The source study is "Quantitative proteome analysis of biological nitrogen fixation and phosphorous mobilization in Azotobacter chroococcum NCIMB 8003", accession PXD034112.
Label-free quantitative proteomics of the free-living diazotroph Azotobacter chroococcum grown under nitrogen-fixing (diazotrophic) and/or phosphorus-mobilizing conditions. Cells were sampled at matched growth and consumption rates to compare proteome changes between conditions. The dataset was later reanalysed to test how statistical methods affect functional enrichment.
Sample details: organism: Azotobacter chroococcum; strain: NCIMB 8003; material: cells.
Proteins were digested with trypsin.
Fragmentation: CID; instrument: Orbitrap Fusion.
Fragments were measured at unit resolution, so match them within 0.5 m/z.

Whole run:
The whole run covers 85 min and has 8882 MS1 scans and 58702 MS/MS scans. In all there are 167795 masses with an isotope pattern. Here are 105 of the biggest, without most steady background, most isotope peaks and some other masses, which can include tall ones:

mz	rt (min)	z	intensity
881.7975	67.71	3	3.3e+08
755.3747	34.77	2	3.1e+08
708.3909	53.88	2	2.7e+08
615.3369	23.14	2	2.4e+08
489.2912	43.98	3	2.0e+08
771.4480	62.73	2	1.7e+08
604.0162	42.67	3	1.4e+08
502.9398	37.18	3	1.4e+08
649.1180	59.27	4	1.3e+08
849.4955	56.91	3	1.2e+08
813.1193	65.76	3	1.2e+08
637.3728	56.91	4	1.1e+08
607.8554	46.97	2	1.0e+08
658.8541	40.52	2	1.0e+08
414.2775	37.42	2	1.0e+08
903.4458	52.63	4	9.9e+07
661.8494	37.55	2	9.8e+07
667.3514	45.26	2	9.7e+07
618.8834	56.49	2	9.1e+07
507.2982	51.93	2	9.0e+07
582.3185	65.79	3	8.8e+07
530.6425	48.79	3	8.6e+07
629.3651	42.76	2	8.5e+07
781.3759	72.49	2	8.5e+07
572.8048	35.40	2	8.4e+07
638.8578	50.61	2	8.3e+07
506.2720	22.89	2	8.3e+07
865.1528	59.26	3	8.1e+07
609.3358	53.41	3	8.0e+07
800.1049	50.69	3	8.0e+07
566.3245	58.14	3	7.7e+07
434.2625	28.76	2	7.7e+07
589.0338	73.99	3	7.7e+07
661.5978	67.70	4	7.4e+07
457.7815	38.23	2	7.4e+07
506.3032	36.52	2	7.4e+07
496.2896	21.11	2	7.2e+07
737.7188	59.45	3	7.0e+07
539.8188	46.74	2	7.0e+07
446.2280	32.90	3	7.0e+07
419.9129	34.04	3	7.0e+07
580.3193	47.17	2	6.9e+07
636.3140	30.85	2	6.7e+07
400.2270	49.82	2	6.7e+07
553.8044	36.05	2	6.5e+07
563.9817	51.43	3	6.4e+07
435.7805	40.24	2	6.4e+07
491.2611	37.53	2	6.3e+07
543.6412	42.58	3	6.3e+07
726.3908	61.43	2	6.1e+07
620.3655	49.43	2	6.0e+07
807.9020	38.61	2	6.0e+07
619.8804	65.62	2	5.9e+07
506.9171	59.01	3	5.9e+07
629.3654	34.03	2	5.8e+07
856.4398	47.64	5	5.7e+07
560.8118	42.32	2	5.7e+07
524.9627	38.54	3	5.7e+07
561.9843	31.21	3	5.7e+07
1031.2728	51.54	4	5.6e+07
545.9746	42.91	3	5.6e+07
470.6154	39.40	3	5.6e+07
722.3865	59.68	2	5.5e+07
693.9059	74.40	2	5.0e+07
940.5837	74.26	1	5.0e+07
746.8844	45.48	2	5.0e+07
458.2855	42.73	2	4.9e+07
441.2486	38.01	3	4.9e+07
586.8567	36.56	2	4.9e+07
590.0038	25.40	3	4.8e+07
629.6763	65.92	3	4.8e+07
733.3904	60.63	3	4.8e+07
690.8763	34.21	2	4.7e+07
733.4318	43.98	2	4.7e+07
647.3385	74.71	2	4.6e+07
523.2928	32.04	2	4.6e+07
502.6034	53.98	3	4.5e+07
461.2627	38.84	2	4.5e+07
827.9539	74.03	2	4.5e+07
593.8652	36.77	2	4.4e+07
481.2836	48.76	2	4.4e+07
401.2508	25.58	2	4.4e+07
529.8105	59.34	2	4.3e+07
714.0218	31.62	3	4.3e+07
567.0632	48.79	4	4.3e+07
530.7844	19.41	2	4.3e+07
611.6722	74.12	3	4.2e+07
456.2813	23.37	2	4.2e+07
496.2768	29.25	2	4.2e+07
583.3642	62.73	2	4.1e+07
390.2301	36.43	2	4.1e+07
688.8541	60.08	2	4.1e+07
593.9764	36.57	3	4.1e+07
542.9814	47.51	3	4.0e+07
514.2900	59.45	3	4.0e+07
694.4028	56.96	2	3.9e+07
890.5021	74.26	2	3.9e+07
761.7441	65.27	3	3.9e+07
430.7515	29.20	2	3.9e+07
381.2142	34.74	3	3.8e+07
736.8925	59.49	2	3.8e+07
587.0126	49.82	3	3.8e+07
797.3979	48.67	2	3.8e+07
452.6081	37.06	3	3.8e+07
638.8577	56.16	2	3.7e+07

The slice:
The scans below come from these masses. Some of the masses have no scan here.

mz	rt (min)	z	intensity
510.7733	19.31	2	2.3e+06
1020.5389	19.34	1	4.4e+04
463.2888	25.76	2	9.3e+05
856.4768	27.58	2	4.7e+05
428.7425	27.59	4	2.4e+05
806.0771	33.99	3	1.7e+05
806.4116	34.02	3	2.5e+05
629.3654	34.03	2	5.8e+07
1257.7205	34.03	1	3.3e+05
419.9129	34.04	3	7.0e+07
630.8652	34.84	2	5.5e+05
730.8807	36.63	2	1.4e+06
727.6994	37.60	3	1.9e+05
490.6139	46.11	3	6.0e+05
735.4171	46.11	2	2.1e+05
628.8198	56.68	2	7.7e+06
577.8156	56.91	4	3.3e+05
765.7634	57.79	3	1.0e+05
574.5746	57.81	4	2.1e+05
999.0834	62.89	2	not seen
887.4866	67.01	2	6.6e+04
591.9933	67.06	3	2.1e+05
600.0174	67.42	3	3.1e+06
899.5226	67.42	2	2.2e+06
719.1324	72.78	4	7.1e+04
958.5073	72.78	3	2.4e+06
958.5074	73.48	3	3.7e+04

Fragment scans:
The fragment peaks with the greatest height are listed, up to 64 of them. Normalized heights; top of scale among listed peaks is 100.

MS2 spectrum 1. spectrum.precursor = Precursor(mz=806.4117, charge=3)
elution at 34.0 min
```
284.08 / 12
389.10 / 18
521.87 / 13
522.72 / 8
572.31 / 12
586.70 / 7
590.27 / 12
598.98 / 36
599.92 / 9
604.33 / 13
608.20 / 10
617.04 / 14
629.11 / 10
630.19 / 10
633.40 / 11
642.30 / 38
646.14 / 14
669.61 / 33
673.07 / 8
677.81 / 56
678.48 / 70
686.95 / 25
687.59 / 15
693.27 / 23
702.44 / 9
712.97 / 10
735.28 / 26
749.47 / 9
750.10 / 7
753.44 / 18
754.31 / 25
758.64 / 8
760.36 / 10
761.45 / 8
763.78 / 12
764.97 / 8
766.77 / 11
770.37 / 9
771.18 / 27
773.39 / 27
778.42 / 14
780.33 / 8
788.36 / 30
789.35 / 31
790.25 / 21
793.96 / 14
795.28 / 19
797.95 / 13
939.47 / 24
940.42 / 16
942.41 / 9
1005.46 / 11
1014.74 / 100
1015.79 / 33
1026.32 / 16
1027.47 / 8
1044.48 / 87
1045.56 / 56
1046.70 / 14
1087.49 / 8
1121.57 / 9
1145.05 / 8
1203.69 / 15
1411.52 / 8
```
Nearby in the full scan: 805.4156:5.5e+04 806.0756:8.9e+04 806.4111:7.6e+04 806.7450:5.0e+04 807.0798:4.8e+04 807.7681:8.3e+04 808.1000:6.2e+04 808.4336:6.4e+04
What each peak is:
* 389.10 = y4
* 521.87 = b12++
* 572.31 = b13++
* 598.98 = b14-H2O++
* 608.20 = b14++
* 633.40 = y6
* 642.30 = b15-H2O++
* 677.81 = b16-H2O++
* 686.95 = b16++
* 702.44 = b8
* 735.28 = b17++
* 1014.74 = b22++
* 1044.48 = y10
* 1045.56 = y10 isotope
Best candidate: STAAAKATPATATASAPSVKDEPDAS selected as M+1, high

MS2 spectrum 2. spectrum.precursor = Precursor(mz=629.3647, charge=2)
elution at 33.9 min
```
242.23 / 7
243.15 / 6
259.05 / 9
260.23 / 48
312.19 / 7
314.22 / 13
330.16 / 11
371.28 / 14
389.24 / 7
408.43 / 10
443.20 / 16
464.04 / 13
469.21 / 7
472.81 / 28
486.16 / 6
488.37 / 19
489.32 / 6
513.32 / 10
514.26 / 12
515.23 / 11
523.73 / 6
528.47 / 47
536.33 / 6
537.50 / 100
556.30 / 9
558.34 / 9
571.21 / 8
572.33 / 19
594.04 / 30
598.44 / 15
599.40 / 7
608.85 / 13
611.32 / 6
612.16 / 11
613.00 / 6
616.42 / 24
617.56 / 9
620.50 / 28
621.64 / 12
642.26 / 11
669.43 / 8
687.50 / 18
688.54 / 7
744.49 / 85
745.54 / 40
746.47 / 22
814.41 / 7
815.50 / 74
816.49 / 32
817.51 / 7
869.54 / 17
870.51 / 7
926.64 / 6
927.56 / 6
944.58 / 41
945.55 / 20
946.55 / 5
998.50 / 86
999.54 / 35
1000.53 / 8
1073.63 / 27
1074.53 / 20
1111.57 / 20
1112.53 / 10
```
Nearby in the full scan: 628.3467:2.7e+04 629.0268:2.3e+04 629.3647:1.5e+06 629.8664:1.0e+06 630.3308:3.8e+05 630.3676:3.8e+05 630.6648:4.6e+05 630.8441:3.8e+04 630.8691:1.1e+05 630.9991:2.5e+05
What each peak is:
* 242.23 = y2-H2O
* 260.23 = y2
* 314.22 = b3
* 371.28 = y3-H2O
* 389.24 = y3
* 408.43 = y8++
* 443.20 = b4
* 472.81 = y9++
* 486.16 = a5
* 488.37 = y4
* 489.32 = y4 isotope
* 514.26 = b5
* 528.47 = y10-H2O++
* 537.50 = y10++
* 556.30 = b11++
* 571.21 = b6
* 594.04 = y11++
* 598.44 = y5-H2O
* 616.42 = y5
* 617.56 = y5 isotope
* 620.50 = precursor-H2O++
* 642.26 = b7
* 669.43 = y6-H2O
* 687.50 = y6
* 688.54 = y6 isotope
* 744.49 = y7
* 745.54 = y7 isotope
* 815.50 = y8
* 816.49 = y8 isotope
* 869.54 = b9
* 870.51 = b9 isotope
* 926.64 = y9-H2O
* 927.56 = y9-NH3
* 944.58 = y9
* 945.55 = y9 isotope
* 998.50 = b10
* 999.54 = b10 isotope
* 1073.63 = y10
* 1074.53 = y10 isotope
* 1111.57 = b11
* 1112.53 = b11 isotope
Best candidate: ALEEAGAKVELK, very high

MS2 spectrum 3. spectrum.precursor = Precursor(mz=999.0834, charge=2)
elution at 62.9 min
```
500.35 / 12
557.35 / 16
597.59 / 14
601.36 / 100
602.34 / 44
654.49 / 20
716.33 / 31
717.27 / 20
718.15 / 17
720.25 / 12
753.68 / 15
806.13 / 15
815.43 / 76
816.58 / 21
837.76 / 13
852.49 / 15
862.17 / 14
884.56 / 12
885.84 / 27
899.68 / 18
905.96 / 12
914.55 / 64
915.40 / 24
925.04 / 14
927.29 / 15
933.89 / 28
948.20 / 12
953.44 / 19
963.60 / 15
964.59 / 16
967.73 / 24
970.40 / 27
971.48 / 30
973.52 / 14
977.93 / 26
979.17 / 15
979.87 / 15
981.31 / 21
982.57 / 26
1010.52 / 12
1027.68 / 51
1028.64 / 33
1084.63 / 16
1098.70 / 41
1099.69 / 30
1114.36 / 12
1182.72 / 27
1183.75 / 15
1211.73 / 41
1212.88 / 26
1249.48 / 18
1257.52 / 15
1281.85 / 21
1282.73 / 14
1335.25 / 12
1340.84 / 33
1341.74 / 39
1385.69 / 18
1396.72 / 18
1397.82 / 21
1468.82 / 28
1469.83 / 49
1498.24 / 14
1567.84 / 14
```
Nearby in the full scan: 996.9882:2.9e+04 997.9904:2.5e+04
What each peak is:
* 500.35 = y4
* 601.36 = y5
* 602.34 = y5 isotope
* 716.33 = y6
* 815.43 = y7
* 816.58 = y7 isotope
* 884.56 = y16++
* 899.68 = b8
* 914.55 = y8
* 915.40 = y8 isotope
* 1027.68 = y9
* 1028.64 = y9 isotope
* 1098.70 = y10
* 1099.69 = y10 isotope
* 1182.72 = b11
* 1183.75 = b11 isotope
* 1211.73 = y11
* 1212.88 = y11 isotope
* 1281.85 = b12
* 1282.73 = b12 isotope
* 1340.84 = y12
* 1396.72 = b13
* 1468.82 = y13
* 1567.84 = y14
Best candidate: TQVTVKELALVVDTPVER, very high

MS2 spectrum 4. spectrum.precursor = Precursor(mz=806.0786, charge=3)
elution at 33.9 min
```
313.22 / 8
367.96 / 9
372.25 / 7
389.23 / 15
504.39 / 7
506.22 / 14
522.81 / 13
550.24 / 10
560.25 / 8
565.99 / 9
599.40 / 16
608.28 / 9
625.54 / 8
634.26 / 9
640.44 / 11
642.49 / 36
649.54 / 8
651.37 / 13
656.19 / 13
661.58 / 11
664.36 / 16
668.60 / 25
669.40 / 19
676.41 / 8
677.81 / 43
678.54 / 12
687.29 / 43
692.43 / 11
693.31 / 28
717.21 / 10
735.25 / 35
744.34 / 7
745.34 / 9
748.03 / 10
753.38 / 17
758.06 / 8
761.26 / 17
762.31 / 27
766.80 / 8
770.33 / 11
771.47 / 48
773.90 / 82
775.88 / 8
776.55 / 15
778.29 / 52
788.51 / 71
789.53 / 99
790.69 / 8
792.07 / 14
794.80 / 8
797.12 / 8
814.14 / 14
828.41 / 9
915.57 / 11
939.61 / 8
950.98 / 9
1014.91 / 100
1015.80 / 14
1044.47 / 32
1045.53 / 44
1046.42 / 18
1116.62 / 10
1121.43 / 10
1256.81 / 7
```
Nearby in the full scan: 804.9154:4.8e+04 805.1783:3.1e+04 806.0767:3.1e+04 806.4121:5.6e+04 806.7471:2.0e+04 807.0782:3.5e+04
What each peak is:
* 313.22 = b4-H2O
* 389.23 = y4
* 522.81 = y10++
* 608.28 = b14++
* 642.49 = b15-H2O++
* 651.37 = b15++
* 677.81 = b16-H2O++
* 687.29 = b16++
* 735.25 = b17++
* 744.34 = y7-NH3
* 761.26 = y7
* 773.90 = y16++
* 828.41 = b19++
* 1014.91 = b22++
* 1044.47 = y10
Best candidate: STAAAKATPATATASAPSVKDEPDAS, high

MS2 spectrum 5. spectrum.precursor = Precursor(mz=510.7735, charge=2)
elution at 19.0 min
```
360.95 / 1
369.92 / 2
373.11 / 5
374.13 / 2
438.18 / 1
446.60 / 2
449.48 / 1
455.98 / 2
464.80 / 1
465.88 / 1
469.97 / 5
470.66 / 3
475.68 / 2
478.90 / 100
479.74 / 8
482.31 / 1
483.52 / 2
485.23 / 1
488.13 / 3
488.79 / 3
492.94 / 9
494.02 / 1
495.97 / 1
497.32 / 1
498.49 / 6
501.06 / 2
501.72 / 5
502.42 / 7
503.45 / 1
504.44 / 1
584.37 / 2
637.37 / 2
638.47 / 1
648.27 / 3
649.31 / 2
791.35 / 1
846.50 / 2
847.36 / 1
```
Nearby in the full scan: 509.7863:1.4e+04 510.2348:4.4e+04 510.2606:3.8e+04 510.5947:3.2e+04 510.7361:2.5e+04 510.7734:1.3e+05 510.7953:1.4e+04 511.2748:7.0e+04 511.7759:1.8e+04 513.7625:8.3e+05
What each peak is:
* 373.11 = b3
* 501.72 = precursor-H2O++
* 648.27 = y5
Best candidate: RTDNM(+15.99)IVR, high

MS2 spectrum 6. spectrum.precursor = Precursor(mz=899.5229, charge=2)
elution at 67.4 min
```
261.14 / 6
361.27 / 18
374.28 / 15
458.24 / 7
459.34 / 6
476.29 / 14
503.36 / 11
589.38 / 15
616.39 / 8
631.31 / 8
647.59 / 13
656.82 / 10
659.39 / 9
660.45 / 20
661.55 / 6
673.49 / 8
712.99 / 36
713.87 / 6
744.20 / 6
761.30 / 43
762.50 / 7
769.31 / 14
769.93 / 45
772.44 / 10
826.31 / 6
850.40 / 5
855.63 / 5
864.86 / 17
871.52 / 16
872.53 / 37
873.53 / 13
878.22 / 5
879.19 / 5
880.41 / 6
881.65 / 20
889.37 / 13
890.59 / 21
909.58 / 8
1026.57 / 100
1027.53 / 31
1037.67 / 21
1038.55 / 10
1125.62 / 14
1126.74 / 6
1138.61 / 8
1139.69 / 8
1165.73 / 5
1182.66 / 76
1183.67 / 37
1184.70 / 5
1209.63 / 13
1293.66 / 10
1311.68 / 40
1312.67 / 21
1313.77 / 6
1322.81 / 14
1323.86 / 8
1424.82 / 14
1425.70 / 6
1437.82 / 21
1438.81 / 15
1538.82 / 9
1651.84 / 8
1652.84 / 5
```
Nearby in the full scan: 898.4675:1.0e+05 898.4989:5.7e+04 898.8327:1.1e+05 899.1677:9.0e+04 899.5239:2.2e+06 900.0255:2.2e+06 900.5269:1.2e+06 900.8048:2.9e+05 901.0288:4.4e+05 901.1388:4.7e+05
What each peak is:
* 261.14 = b2
* 361.27 = y3
* 374.28 = b3
* 458.24 = y4-H2O
* 476.29 = y4
* 589.38 = y5
* 616.39 = b5
* 647.59 = y12-H2O++
* 660.45 = y6
* 661.55 = y6 isotope
* 673.49 = b6
* 712.99 = y13++
* 761.30 = y7
* 762.50 = y7 isotope
* 769.93 = y14++ or b14++
* 772.44 = b7
* 871.52 = y8-H2O
* 872.53 = y8-NH3
* 873.53 = y8-NH3 isotope
* 890.59 = precursor-H2O++
* 909.58 = b8
* 1026.57 = y9
* 1027.53 = y9 isotope
* 1037.67 = b9
* 1038.55 = b9 isotope
* 1125.62 = y10
* 1126.74 = y10 isotope
* 1138.61 = b10
* 1165.73 = y11-NH3
* 1182.66 = y11
* 1183.67 = y11 isotope
* 1209.63 = b11
* 1293.66 = y12-H2O
* 1311.68 = y12
* 1312.67 = y12 isotope
* 1322.81 = b12
* 1323.86 = b12 isotope
* 1424.82 = y13
* 1425.70 = y13 isotope
* 1437.82 = b13
* 1438.81 = b13 isotope
* 1538.82 = b14
* 1651.84 = b15
* 1652.84 = b15 isotope
Best candidate: FLLLEGVHQTALDTLK, very high

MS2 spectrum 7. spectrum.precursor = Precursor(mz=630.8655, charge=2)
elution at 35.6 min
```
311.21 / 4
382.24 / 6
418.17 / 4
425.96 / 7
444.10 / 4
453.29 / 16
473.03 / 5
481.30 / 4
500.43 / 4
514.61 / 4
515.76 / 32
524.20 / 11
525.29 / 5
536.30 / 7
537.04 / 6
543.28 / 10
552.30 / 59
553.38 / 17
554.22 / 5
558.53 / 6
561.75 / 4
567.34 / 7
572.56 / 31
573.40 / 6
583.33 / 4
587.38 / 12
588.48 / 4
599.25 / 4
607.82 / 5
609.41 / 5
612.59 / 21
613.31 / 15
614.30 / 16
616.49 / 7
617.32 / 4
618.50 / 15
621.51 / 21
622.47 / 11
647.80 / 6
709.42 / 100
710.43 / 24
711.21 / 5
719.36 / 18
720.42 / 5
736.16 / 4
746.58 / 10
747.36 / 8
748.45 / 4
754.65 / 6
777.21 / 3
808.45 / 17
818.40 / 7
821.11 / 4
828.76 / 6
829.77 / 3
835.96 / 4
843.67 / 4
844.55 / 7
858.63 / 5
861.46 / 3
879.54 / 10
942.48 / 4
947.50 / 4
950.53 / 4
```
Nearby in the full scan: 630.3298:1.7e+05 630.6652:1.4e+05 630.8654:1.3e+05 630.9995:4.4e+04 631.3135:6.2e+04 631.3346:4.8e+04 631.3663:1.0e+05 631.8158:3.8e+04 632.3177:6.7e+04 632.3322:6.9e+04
What each peak is:
* 311.21 = b4
* 382.24 = b5
* 453.29 = b6
* 552.30 = b7
* 553.38 = b7 isotope
* 612.59 = y6
* 709.42 = y7
* 710.43 = y7 isotope
* 746.58 = b9
* 808.45 = y8
* 861.46 = y9-H2O
* 879.54 = y9
* 950.53 = y10
Best candidate: APAAAAVPPAATPR, very high

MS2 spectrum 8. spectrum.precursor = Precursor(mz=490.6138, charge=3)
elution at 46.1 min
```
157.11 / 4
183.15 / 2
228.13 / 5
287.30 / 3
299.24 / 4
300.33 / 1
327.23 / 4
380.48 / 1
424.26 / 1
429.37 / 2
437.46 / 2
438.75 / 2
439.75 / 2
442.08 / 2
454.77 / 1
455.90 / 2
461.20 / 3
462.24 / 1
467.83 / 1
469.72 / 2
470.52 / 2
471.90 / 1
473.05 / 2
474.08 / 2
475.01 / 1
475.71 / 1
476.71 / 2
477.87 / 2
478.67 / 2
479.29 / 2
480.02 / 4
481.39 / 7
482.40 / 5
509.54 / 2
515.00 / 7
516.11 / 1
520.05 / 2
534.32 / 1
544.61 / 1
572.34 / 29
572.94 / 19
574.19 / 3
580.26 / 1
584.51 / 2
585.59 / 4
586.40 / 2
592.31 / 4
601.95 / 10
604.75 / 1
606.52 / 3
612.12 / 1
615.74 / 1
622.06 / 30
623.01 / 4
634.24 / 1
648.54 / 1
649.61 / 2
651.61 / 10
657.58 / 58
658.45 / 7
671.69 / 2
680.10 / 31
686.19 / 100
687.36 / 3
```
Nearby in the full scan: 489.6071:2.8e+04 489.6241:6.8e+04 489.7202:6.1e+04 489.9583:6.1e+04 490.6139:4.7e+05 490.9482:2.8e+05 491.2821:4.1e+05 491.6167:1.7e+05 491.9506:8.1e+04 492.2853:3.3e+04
What each peak is:
* 228.13 = b3
* 327.23 = b4
* 479.29 = y8++
* 515.00 = y9++
* 572.34 = y10++
* 622.06 = y11++
* 657.58 = y12++
* 686.19 = y13++
Best candidate: VGAVDAVVADERLR, very high

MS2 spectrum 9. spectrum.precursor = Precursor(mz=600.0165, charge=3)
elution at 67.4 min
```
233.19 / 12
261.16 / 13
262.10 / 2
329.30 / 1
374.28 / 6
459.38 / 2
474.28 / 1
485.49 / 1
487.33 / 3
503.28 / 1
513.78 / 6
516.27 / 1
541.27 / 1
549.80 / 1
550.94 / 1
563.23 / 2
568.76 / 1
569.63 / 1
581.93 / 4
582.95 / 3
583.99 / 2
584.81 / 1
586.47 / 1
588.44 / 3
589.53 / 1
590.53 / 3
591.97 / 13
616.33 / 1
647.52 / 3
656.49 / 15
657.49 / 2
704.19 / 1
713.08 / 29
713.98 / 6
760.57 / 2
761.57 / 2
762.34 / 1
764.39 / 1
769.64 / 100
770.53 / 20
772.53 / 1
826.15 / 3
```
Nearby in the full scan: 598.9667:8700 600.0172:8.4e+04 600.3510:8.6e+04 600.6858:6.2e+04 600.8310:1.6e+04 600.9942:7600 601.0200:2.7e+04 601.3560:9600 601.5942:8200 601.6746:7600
Same neutral mass as scan 6, in a different charge state and at about the same time. The peaks in common include that scan's b2, b3 and y13++.
What each peak is:
* 233.19 = a2
* 261.16 = b2
* 374.28 = b3
* 487.33 = b4
* 513.78 = y9++
* 588.44 = a5
* 591.97 = y11++
* 647.52 = y12-H2O++
* 656.49 = y12++
* 713.08 = y13++
* 760.57 = y14-H2O++
* 769.64 = y14++
* 826.15 = y15++
Best candidate: FLLLEGVHQTALDTLK, very high

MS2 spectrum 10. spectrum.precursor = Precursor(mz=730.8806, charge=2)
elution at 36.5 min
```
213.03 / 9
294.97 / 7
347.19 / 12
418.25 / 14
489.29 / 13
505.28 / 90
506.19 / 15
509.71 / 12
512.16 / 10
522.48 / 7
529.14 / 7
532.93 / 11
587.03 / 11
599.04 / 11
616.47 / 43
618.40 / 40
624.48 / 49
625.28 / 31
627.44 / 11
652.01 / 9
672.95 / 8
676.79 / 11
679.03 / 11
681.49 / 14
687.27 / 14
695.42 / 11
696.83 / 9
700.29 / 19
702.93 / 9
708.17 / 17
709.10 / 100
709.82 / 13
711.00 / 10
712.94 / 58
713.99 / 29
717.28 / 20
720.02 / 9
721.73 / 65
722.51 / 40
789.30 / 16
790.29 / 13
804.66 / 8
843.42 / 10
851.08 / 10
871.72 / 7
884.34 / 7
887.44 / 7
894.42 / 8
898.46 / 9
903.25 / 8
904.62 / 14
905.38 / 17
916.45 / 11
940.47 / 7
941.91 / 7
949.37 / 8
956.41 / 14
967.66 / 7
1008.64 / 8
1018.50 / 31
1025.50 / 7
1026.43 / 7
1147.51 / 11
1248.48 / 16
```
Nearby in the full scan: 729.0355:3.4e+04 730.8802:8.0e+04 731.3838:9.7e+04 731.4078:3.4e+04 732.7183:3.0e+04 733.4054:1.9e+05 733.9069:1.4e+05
What each peak is:
* 213.03 = b2
* 347.19 = y3
* 418.25 = y4
* 505.28 = y5
* 506.19 = y5 isotope
* 509.71 = y10++
* 529.14 = a5
* 618.40 = y6
* 681.49 = y13++
* 721.73 = precursor-H2O++
* 789.30 = y8
* 843.42 = b8
* 887.44 = y9-NH3
* 904.62 = y9
* 956.41 = b9
* 1018.50 = y10
* 1025.50 = b10-H2O
* 1026.43 = b10-NH3
* 1147.51 = y11
* 1248.48 = y12
Best candidate: VLTENDGNISATAR, very high

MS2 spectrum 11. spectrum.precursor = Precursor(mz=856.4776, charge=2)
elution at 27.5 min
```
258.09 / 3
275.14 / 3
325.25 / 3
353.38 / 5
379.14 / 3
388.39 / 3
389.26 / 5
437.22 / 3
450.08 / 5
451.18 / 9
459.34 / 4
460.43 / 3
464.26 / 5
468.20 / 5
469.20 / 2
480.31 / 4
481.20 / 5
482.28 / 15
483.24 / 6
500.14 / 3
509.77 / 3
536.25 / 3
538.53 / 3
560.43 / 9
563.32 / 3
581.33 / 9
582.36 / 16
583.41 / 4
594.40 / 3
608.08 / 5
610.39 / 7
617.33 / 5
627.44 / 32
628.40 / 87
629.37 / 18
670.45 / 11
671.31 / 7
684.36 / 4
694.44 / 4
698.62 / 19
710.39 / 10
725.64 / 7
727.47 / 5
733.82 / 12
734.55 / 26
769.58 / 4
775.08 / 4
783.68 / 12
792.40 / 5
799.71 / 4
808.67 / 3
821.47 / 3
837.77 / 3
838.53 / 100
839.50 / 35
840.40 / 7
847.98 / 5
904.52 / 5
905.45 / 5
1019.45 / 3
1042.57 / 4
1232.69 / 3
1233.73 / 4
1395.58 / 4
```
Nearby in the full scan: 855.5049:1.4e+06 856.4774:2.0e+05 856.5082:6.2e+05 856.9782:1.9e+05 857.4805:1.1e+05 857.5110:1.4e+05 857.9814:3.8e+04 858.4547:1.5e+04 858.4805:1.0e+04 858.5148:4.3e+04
What each peak is:
* 437.22 = b4-H2O
* 480.31 = y4
* 560.43 = b10++
* 670.45 = b6
* 694.44 = y6
* 698.62 = b12++
* 733.82 = b13++
* 783.68 = b14++
* 904.52 = b8
* 1042.57 = y9
* 1232.69 = b11
* 1395.58 = b12
Best candidate: RQAVTNPHNTLYAVK, very high

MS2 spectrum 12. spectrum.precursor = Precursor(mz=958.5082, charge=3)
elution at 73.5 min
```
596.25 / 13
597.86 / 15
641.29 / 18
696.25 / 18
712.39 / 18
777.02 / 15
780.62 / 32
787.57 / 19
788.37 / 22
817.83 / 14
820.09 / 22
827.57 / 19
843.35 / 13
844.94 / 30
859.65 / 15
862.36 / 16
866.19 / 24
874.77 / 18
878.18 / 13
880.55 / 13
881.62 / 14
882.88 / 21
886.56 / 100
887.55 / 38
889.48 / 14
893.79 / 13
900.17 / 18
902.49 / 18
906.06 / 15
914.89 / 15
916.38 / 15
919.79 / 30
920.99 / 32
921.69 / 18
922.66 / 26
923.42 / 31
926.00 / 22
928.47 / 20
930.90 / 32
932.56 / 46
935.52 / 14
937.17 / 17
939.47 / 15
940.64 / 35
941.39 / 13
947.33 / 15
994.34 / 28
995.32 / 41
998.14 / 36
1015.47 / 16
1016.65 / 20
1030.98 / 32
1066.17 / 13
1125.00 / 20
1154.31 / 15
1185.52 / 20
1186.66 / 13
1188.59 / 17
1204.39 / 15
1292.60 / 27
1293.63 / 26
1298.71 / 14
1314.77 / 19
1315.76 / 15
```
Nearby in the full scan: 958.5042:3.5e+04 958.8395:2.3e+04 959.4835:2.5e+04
What each peak is:
* 696.25 = b7
* 780.62 = b16++
* 844.94 = b17++
* 862.36 = b9-H2O
* 880.55 = b9
* 886.56 = y8
* 887.55 = y8 isotope
* 920.99 = y27+++ or b19-H2O++
* 995.32 = b10
* 1015.47 = y9
* 1185.52 = y11
* 1186.66 = y11 isotope
* 1292.60 = b13
* 1293.63 = b13 isotope
* 1314.77 = b26++ or y12
Best candidate: LGFAVAHAIDPEAPAVEGLEPEATELAR, high

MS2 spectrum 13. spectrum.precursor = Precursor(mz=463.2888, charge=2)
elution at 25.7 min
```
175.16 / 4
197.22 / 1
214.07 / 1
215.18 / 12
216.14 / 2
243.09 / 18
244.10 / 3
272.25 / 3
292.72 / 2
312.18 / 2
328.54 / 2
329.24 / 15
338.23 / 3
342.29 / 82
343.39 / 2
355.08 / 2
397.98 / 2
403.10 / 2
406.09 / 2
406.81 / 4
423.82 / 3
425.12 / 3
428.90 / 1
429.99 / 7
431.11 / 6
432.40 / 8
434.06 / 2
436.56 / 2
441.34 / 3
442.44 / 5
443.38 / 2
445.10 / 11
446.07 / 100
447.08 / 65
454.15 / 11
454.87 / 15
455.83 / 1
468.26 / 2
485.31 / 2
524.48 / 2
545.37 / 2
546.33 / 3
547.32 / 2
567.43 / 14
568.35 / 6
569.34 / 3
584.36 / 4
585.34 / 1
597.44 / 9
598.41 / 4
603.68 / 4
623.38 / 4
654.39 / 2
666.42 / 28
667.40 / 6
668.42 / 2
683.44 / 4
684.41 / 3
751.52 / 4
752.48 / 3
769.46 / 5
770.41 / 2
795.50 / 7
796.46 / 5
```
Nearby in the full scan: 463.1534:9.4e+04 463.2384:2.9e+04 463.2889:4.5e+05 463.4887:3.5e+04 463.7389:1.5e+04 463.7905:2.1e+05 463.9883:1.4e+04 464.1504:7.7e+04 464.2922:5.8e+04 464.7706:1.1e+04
What each peak is:
* 175.16 = y1
* 215.18 = a2
* 243.09 = b2
* 272.25 = y2
* 292.72 = y5++
* 329.24 = y3
* 342.29 = b3
* 406.81 = y7++
* 441.34 = b4
* 454.15 = precursor-H2O++
* 485.31 = y4
* 567.43 = y5-NH3
* 568.35 = y5-NH3 isotope
* 584.36 = y5
* 585.34 = y5 isotope
* 597.44 = b5
* 598.41 = b5 isotope
* 666.42 = y6-NH3
* 667.40 = y6-NH3 isotope
* 683.44 = y6
* 751.52 = b7
* 795.50 = y7-NH3
* 796.46 = y7-NH3 isotope
Best candidate: IEVVRGPR, very high

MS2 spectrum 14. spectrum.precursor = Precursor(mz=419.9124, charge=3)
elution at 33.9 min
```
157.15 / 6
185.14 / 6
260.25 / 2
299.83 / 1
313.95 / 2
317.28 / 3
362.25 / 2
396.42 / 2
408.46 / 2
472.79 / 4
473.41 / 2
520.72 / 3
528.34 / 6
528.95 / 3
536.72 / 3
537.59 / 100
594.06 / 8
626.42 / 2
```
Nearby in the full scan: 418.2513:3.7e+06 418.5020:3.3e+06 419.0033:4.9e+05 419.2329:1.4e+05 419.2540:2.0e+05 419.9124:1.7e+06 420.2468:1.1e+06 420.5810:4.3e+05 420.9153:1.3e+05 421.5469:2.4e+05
Same neutral mass as scan 2, at another charge and at about the same time. Shared peaks include scan 2's y2, y8++, y9++, y10++ and y11++.
What each peak is:
* 157.15 = a2
* 185.14 = b2
* 260.25 = y2
* 396.42 = y11+++
* 408.46 = y8++
* 472.79 = y9++
* 528.34 = y10-H2O++
* 537.59 = y10++
* 594.06 = y11++
Best candidate: ALEEAGAKVELK, high

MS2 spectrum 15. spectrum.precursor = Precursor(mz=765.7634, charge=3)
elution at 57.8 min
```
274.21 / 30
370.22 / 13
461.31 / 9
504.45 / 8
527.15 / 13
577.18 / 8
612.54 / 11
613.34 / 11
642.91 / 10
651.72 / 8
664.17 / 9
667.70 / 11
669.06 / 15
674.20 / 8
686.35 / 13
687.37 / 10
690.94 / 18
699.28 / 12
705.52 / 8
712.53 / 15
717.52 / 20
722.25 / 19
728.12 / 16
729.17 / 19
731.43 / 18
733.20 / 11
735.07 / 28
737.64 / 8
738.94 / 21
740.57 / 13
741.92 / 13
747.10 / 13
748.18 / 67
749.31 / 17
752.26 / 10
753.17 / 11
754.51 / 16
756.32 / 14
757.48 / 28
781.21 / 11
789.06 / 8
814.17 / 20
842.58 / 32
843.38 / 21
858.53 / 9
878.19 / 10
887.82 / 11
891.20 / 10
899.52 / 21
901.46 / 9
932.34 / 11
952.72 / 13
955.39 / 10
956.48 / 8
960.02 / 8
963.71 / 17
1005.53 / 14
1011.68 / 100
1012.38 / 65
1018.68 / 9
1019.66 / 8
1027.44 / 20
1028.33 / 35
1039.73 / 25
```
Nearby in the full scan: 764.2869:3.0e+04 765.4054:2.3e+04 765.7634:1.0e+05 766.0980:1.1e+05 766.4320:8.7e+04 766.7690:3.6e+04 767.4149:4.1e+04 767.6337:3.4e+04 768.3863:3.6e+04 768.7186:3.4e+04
What each peak is:
* 274.21 = y2
* 370.22 = b3
* 612.54 = b5
* 705.52 = b13++
* 757.48 = y13++
* 814.17 = y14++
* 842.58 = y15++
* 963.71 = y17++
* 1011.68 = b18++
* 1039.73 = b9
Best candidate: IKQEIGIAWPGSEVREIDVR, very high

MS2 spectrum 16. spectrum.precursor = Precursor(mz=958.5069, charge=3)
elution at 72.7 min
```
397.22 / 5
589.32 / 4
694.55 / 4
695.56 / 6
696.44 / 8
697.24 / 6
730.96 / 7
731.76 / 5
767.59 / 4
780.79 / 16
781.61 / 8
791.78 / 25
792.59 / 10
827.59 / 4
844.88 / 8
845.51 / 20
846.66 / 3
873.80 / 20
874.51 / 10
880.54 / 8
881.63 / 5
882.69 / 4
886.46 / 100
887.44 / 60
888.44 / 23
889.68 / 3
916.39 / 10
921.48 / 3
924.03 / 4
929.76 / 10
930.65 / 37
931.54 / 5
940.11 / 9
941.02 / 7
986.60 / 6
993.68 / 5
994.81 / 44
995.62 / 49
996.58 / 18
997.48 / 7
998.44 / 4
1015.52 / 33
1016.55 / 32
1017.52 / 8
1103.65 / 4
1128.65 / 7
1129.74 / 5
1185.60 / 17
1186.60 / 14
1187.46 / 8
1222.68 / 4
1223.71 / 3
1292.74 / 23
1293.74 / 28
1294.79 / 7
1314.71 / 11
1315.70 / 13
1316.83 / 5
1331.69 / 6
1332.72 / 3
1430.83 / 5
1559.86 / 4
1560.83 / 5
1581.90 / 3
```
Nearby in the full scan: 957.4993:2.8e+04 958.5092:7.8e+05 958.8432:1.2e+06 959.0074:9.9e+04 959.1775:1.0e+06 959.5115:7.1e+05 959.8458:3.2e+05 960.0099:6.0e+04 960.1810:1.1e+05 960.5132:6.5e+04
The same precursor as scan 12. Recurring here: scan 12's b9, b10, b13, b16++, b17++, y8, y9 and y11.
What each peak is:
* 589.32 = y5
* 695.56 = b14++
* 696.44 = b7
* 730.96 = b15++
* 767.59 = b8
* 780.79 = b16++
* 791.78 = y15++
* 844.88 = b17++
* 873.80 = b18++
* 880.54 = b9
* 881.63 = b9 isotope
* 886.46 = y8
* 887.44 = y8 isotope
* 940.11 = y18++
* 994.81 = b20++
* 995.62 = b10
* 996.58 = b10 isotope
* 1015.52 = y9
* 1128.65 = y10
* 1129.74 = y10 isotope
* 1185.60 = y11
* 1186.60 = y11 isotope
* 1292.74 = b13
* 1314.71 = y12
* 1559.86 = b16
* 1581.90 = y15
Best candidate: LGFAVAHAIDPEAPAVEGLEPEATELAR, high

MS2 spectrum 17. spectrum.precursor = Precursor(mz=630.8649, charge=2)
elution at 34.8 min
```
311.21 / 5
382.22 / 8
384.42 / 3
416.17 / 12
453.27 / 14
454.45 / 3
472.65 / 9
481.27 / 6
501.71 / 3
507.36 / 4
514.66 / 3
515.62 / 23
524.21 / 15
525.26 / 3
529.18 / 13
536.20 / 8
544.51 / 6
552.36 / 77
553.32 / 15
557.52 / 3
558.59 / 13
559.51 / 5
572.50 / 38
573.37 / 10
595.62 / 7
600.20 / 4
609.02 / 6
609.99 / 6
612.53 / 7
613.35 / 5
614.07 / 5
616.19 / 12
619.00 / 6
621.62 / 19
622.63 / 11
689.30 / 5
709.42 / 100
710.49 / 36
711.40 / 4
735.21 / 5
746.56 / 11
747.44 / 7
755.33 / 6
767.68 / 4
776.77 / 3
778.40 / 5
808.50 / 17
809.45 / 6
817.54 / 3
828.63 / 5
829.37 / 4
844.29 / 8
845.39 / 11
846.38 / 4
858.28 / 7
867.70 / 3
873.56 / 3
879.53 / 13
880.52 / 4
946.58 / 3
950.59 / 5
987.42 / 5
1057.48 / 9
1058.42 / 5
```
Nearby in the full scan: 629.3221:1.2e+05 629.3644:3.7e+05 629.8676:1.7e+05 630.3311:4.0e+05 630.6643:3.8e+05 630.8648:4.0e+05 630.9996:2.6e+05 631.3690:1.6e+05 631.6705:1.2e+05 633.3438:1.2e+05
The same precursor as scan 7. Shared peaks include that scan's b5, b6, b7, b9, y7, y8, y9 and y10.
What each peak is:
* 311.21 = b4
* 382.22 = b5
* 453.27 = b6
* 454.45 = b6 isotope
* 552.36 = b7
* 553.32 = b7 isotope
* 709.42 = y7
* 710.49 = y7 isotope
* 746.56 = b9
* 747.44 = b9 isotope
* 808.50 = y8
* 809.45 = y8 isotope
* 817.54 = b10
* 879.53 = y9
* 880.52 = y9 isotope
* 950.59 = y10
Best candidate: APAAAAVPPAATPR, very high

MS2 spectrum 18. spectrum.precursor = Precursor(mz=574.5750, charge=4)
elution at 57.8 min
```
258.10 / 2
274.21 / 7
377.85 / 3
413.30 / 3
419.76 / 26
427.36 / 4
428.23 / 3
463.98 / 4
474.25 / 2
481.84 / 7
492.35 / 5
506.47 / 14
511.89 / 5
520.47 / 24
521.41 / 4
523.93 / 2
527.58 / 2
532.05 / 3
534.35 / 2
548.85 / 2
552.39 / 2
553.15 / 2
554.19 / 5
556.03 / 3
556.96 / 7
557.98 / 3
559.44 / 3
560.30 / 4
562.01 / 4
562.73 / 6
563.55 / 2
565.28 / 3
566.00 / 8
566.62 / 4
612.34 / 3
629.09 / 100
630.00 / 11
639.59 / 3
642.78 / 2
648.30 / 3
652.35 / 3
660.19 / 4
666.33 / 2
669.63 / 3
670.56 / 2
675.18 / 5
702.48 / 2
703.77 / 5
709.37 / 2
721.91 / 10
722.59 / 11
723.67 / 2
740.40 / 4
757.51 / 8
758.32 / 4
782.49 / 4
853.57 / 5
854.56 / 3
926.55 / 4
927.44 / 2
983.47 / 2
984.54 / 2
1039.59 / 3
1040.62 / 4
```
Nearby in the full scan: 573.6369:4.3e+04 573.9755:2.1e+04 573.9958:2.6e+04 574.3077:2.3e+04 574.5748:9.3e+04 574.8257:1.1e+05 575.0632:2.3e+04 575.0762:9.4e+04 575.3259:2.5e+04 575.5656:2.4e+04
Same neutral mass as scan 15, at another charge and at about the same time. Recurring here: scan 15's b5, b9, y2 and y13++.
What each peak is:
* 274.21 = y2
* 419.76 = y11+++
* 520.47 = b9++
* 612.34 = b5
* 629.09 = y11++
* 721.91 = y12++
* 757.51 = y13++
* 782.49 = b7
* 853.57 = b8
* 854.56 = b8 isotope
* 1039.59 = b9
Best candidate: IKQEIGIAWPGSEVREIDVR, high

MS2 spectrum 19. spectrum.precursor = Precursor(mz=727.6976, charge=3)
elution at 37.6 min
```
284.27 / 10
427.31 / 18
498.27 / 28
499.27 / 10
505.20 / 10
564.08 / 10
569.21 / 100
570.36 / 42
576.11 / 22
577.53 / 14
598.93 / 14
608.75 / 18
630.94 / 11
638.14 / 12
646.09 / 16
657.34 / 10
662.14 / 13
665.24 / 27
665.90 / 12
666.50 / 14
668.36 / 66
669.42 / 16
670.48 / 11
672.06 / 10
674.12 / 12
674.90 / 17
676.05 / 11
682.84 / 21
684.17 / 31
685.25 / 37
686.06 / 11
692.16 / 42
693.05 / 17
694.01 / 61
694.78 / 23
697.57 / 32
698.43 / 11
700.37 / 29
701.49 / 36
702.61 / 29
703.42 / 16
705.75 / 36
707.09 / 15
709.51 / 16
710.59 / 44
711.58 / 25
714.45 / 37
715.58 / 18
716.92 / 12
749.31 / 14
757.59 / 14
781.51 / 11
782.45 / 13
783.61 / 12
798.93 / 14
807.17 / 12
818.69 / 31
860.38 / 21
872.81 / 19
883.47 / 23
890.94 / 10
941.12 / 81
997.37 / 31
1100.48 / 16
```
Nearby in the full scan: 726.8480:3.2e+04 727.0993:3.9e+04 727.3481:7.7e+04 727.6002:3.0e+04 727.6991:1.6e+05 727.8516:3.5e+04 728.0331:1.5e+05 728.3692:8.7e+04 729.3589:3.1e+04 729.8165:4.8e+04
What each peak is:
* 284.27 = b3-H2O
* 427.31 = y3
* 498.27 = y4
* 499.27 = y4 isotope
* 569.21 = y5
* 570.36 = y5 isotope
* 665.24 = b13++ or y19+++
* 668.36 = y6
* 669.42 = y6 isotope
* 714.45 = b7
* 715.58 = b7 isotope
* 757.59 = b15++
* 781.51 = y7
* 807.17 = b16++
* 818.69 = y16++
* 997.37 = y19++
Best candidate: STIDEPARGGDTEALVAAHDR, high

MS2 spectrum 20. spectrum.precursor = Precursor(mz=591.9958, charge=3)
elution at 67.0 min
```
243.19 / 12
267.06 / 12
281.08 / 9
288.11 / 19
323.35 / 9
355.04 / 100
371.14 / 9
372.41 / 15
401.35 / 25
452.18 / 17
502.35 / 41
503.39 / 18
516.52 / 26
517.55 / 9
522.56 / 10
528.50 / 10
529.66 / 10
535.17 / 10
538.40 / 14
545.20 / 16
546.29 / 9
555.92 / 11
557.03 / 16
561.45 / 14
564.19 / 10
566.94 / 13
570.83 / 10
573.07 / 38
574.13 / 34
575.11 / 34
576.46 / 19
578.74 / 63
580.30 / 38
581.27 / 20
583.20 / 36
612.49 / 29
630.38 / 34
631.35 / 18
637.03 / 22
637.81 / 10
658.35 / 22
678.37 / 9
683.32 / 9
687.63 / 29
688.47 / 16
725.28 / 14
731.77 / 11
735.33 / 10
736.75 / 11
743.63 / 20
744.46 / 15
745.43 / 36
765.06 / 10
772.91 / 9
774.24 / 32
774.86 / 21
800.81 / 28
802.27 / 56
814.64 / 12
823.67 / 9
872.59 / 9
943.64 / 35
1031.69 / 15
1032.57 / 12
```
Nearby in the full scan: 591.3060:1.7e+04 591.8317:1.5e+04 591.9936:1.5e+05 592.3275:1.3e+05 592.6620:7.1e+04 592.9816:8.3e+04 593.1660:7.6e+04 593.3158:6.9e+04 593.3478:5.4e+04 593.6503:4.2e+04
What each peak is:
* 288.11 = y2
* 372.41 = y6++
* 401.35 = y3
* 452.18 = b8++
* 502.35 = y4
* 503.39 = y4 isotope
* 516.52 = b9++
* 566.94 = y9++
* 573.07 = b10++
* 630.38 = y5
* 631.35 = y5 isotope
* 637.03 = b11++
* 678.37 = b12-H2O++
* 687.63 = b12++
* 725.28 = y12++
* 774.24 = y13++
* 823.67 = y14++
* 872.59 = y7
Best candidate: KVPESTMEELQTLLR, very high

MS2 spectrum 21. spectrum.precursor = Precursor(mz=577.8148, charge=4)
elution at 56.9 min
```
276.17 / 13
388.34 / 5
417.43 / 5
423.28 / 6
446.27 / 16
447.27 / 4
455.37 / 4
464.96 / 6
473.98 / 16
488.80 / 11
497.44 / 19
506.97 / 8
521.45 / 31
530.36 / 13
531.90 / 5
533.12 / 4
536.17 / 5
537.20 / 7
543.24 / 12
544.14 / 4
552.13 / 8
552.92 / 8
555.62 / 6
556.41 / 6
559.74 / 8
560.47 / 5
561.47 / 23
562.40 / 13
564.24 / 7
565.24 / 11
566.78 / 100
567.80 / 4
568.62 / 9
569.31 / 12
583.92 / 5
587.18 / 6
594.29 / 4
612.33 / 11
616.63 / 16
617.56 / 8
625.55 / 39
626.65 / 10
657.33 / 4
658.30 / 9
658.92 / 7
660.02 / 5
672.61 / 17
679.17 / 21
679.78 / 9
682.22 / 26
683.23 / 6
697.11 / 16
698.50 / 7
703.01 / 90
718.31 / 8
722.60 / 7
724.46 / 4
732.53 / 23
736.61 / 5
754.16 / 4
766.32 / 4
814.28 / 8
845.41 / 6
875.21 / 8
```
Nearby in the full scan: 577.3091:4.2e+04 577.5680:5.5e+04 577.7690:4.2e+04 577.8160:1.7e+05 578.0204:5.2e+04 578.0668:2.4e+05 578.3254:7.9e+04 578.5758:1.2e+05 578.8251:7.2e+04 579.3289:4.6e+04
What each peak is:
* 276.17 = y2
* 473.98 = b8++
* 488.80 = y13+++
* 497.44 = y9++
* 530.36 = b9++
* 543.24 = y14+++
* 561.47 = y10++
* 569.31 = b5
* 587.18 = y5
* 594.29 = b10++
* 625.55 = y11++
* 658.30 = b11++
* 682.22 = b6 or y12++
* 724.46 = y6
* 732.53 = y13++
* 814.28 = y14++
* 845.41 = b7
Best candidate: RPADELYTLQQGVLHPVDTR, very high

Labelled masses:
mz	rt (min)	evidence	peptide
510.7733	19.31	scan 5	RTDNM(+15.99)IVR
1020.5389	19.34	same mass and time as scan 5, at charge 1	RTDNM(+15.99)IVR
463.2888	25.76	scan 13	IEVVRGPR
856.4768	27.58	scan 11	RQAVTNPHNTLYAVK
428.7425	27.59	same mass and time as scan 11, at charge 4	RQAVTNPHNTLYAVK
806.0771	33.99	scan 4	STAAAKATPATATASAPSVKDEPDAS
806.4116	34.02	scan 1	STAAAKATPATATASAPSVKDEPDAS selected as M+1
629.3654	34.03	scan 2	ALEEAGAKVELK
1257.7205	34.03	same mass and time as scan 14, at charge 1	ALEEAGAKVELK
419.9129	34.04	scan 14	ALEEAGAKVELK
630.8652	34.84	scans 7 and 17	APAAAAVPPAATPR
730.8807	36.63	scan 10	VLTENDGNISATAR
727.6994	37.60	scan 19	STIDEPARGGDTEALVAAHDR
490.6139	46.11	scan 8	VGAVDAVVADERLR
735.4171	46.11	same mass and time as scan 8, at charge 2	VGAVDAVVADERLR
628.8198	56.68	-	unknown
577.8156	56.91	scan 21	RPADELYTLQQGVLHPVDTR
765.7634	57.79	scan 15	IKQEIGIAWPGSEVREIDVR
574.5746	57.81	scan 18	IKQEIGIAWPGSEVREIDVR
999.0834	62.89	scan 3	TQVTVKELALVVDTPVER
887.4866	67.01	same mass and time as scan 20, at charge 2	KVPESTMEELQTLLR
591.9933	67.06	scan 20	KVPESTMEELQTLLR
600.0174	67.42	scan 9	FLLLEGVHQTALDTLK
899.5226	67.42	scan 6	FLLLEGVHQTALDTLK
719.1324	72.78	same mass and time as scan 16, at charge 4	LGFAVAHAIDPEAPAVEGLEPEATELAR
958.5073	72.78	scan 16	LGFAVAHAIDPEAPAVEGLEPEATELAR
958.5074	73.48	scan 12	LGFAVAHAIDPEAPAVEGLEPEATELAR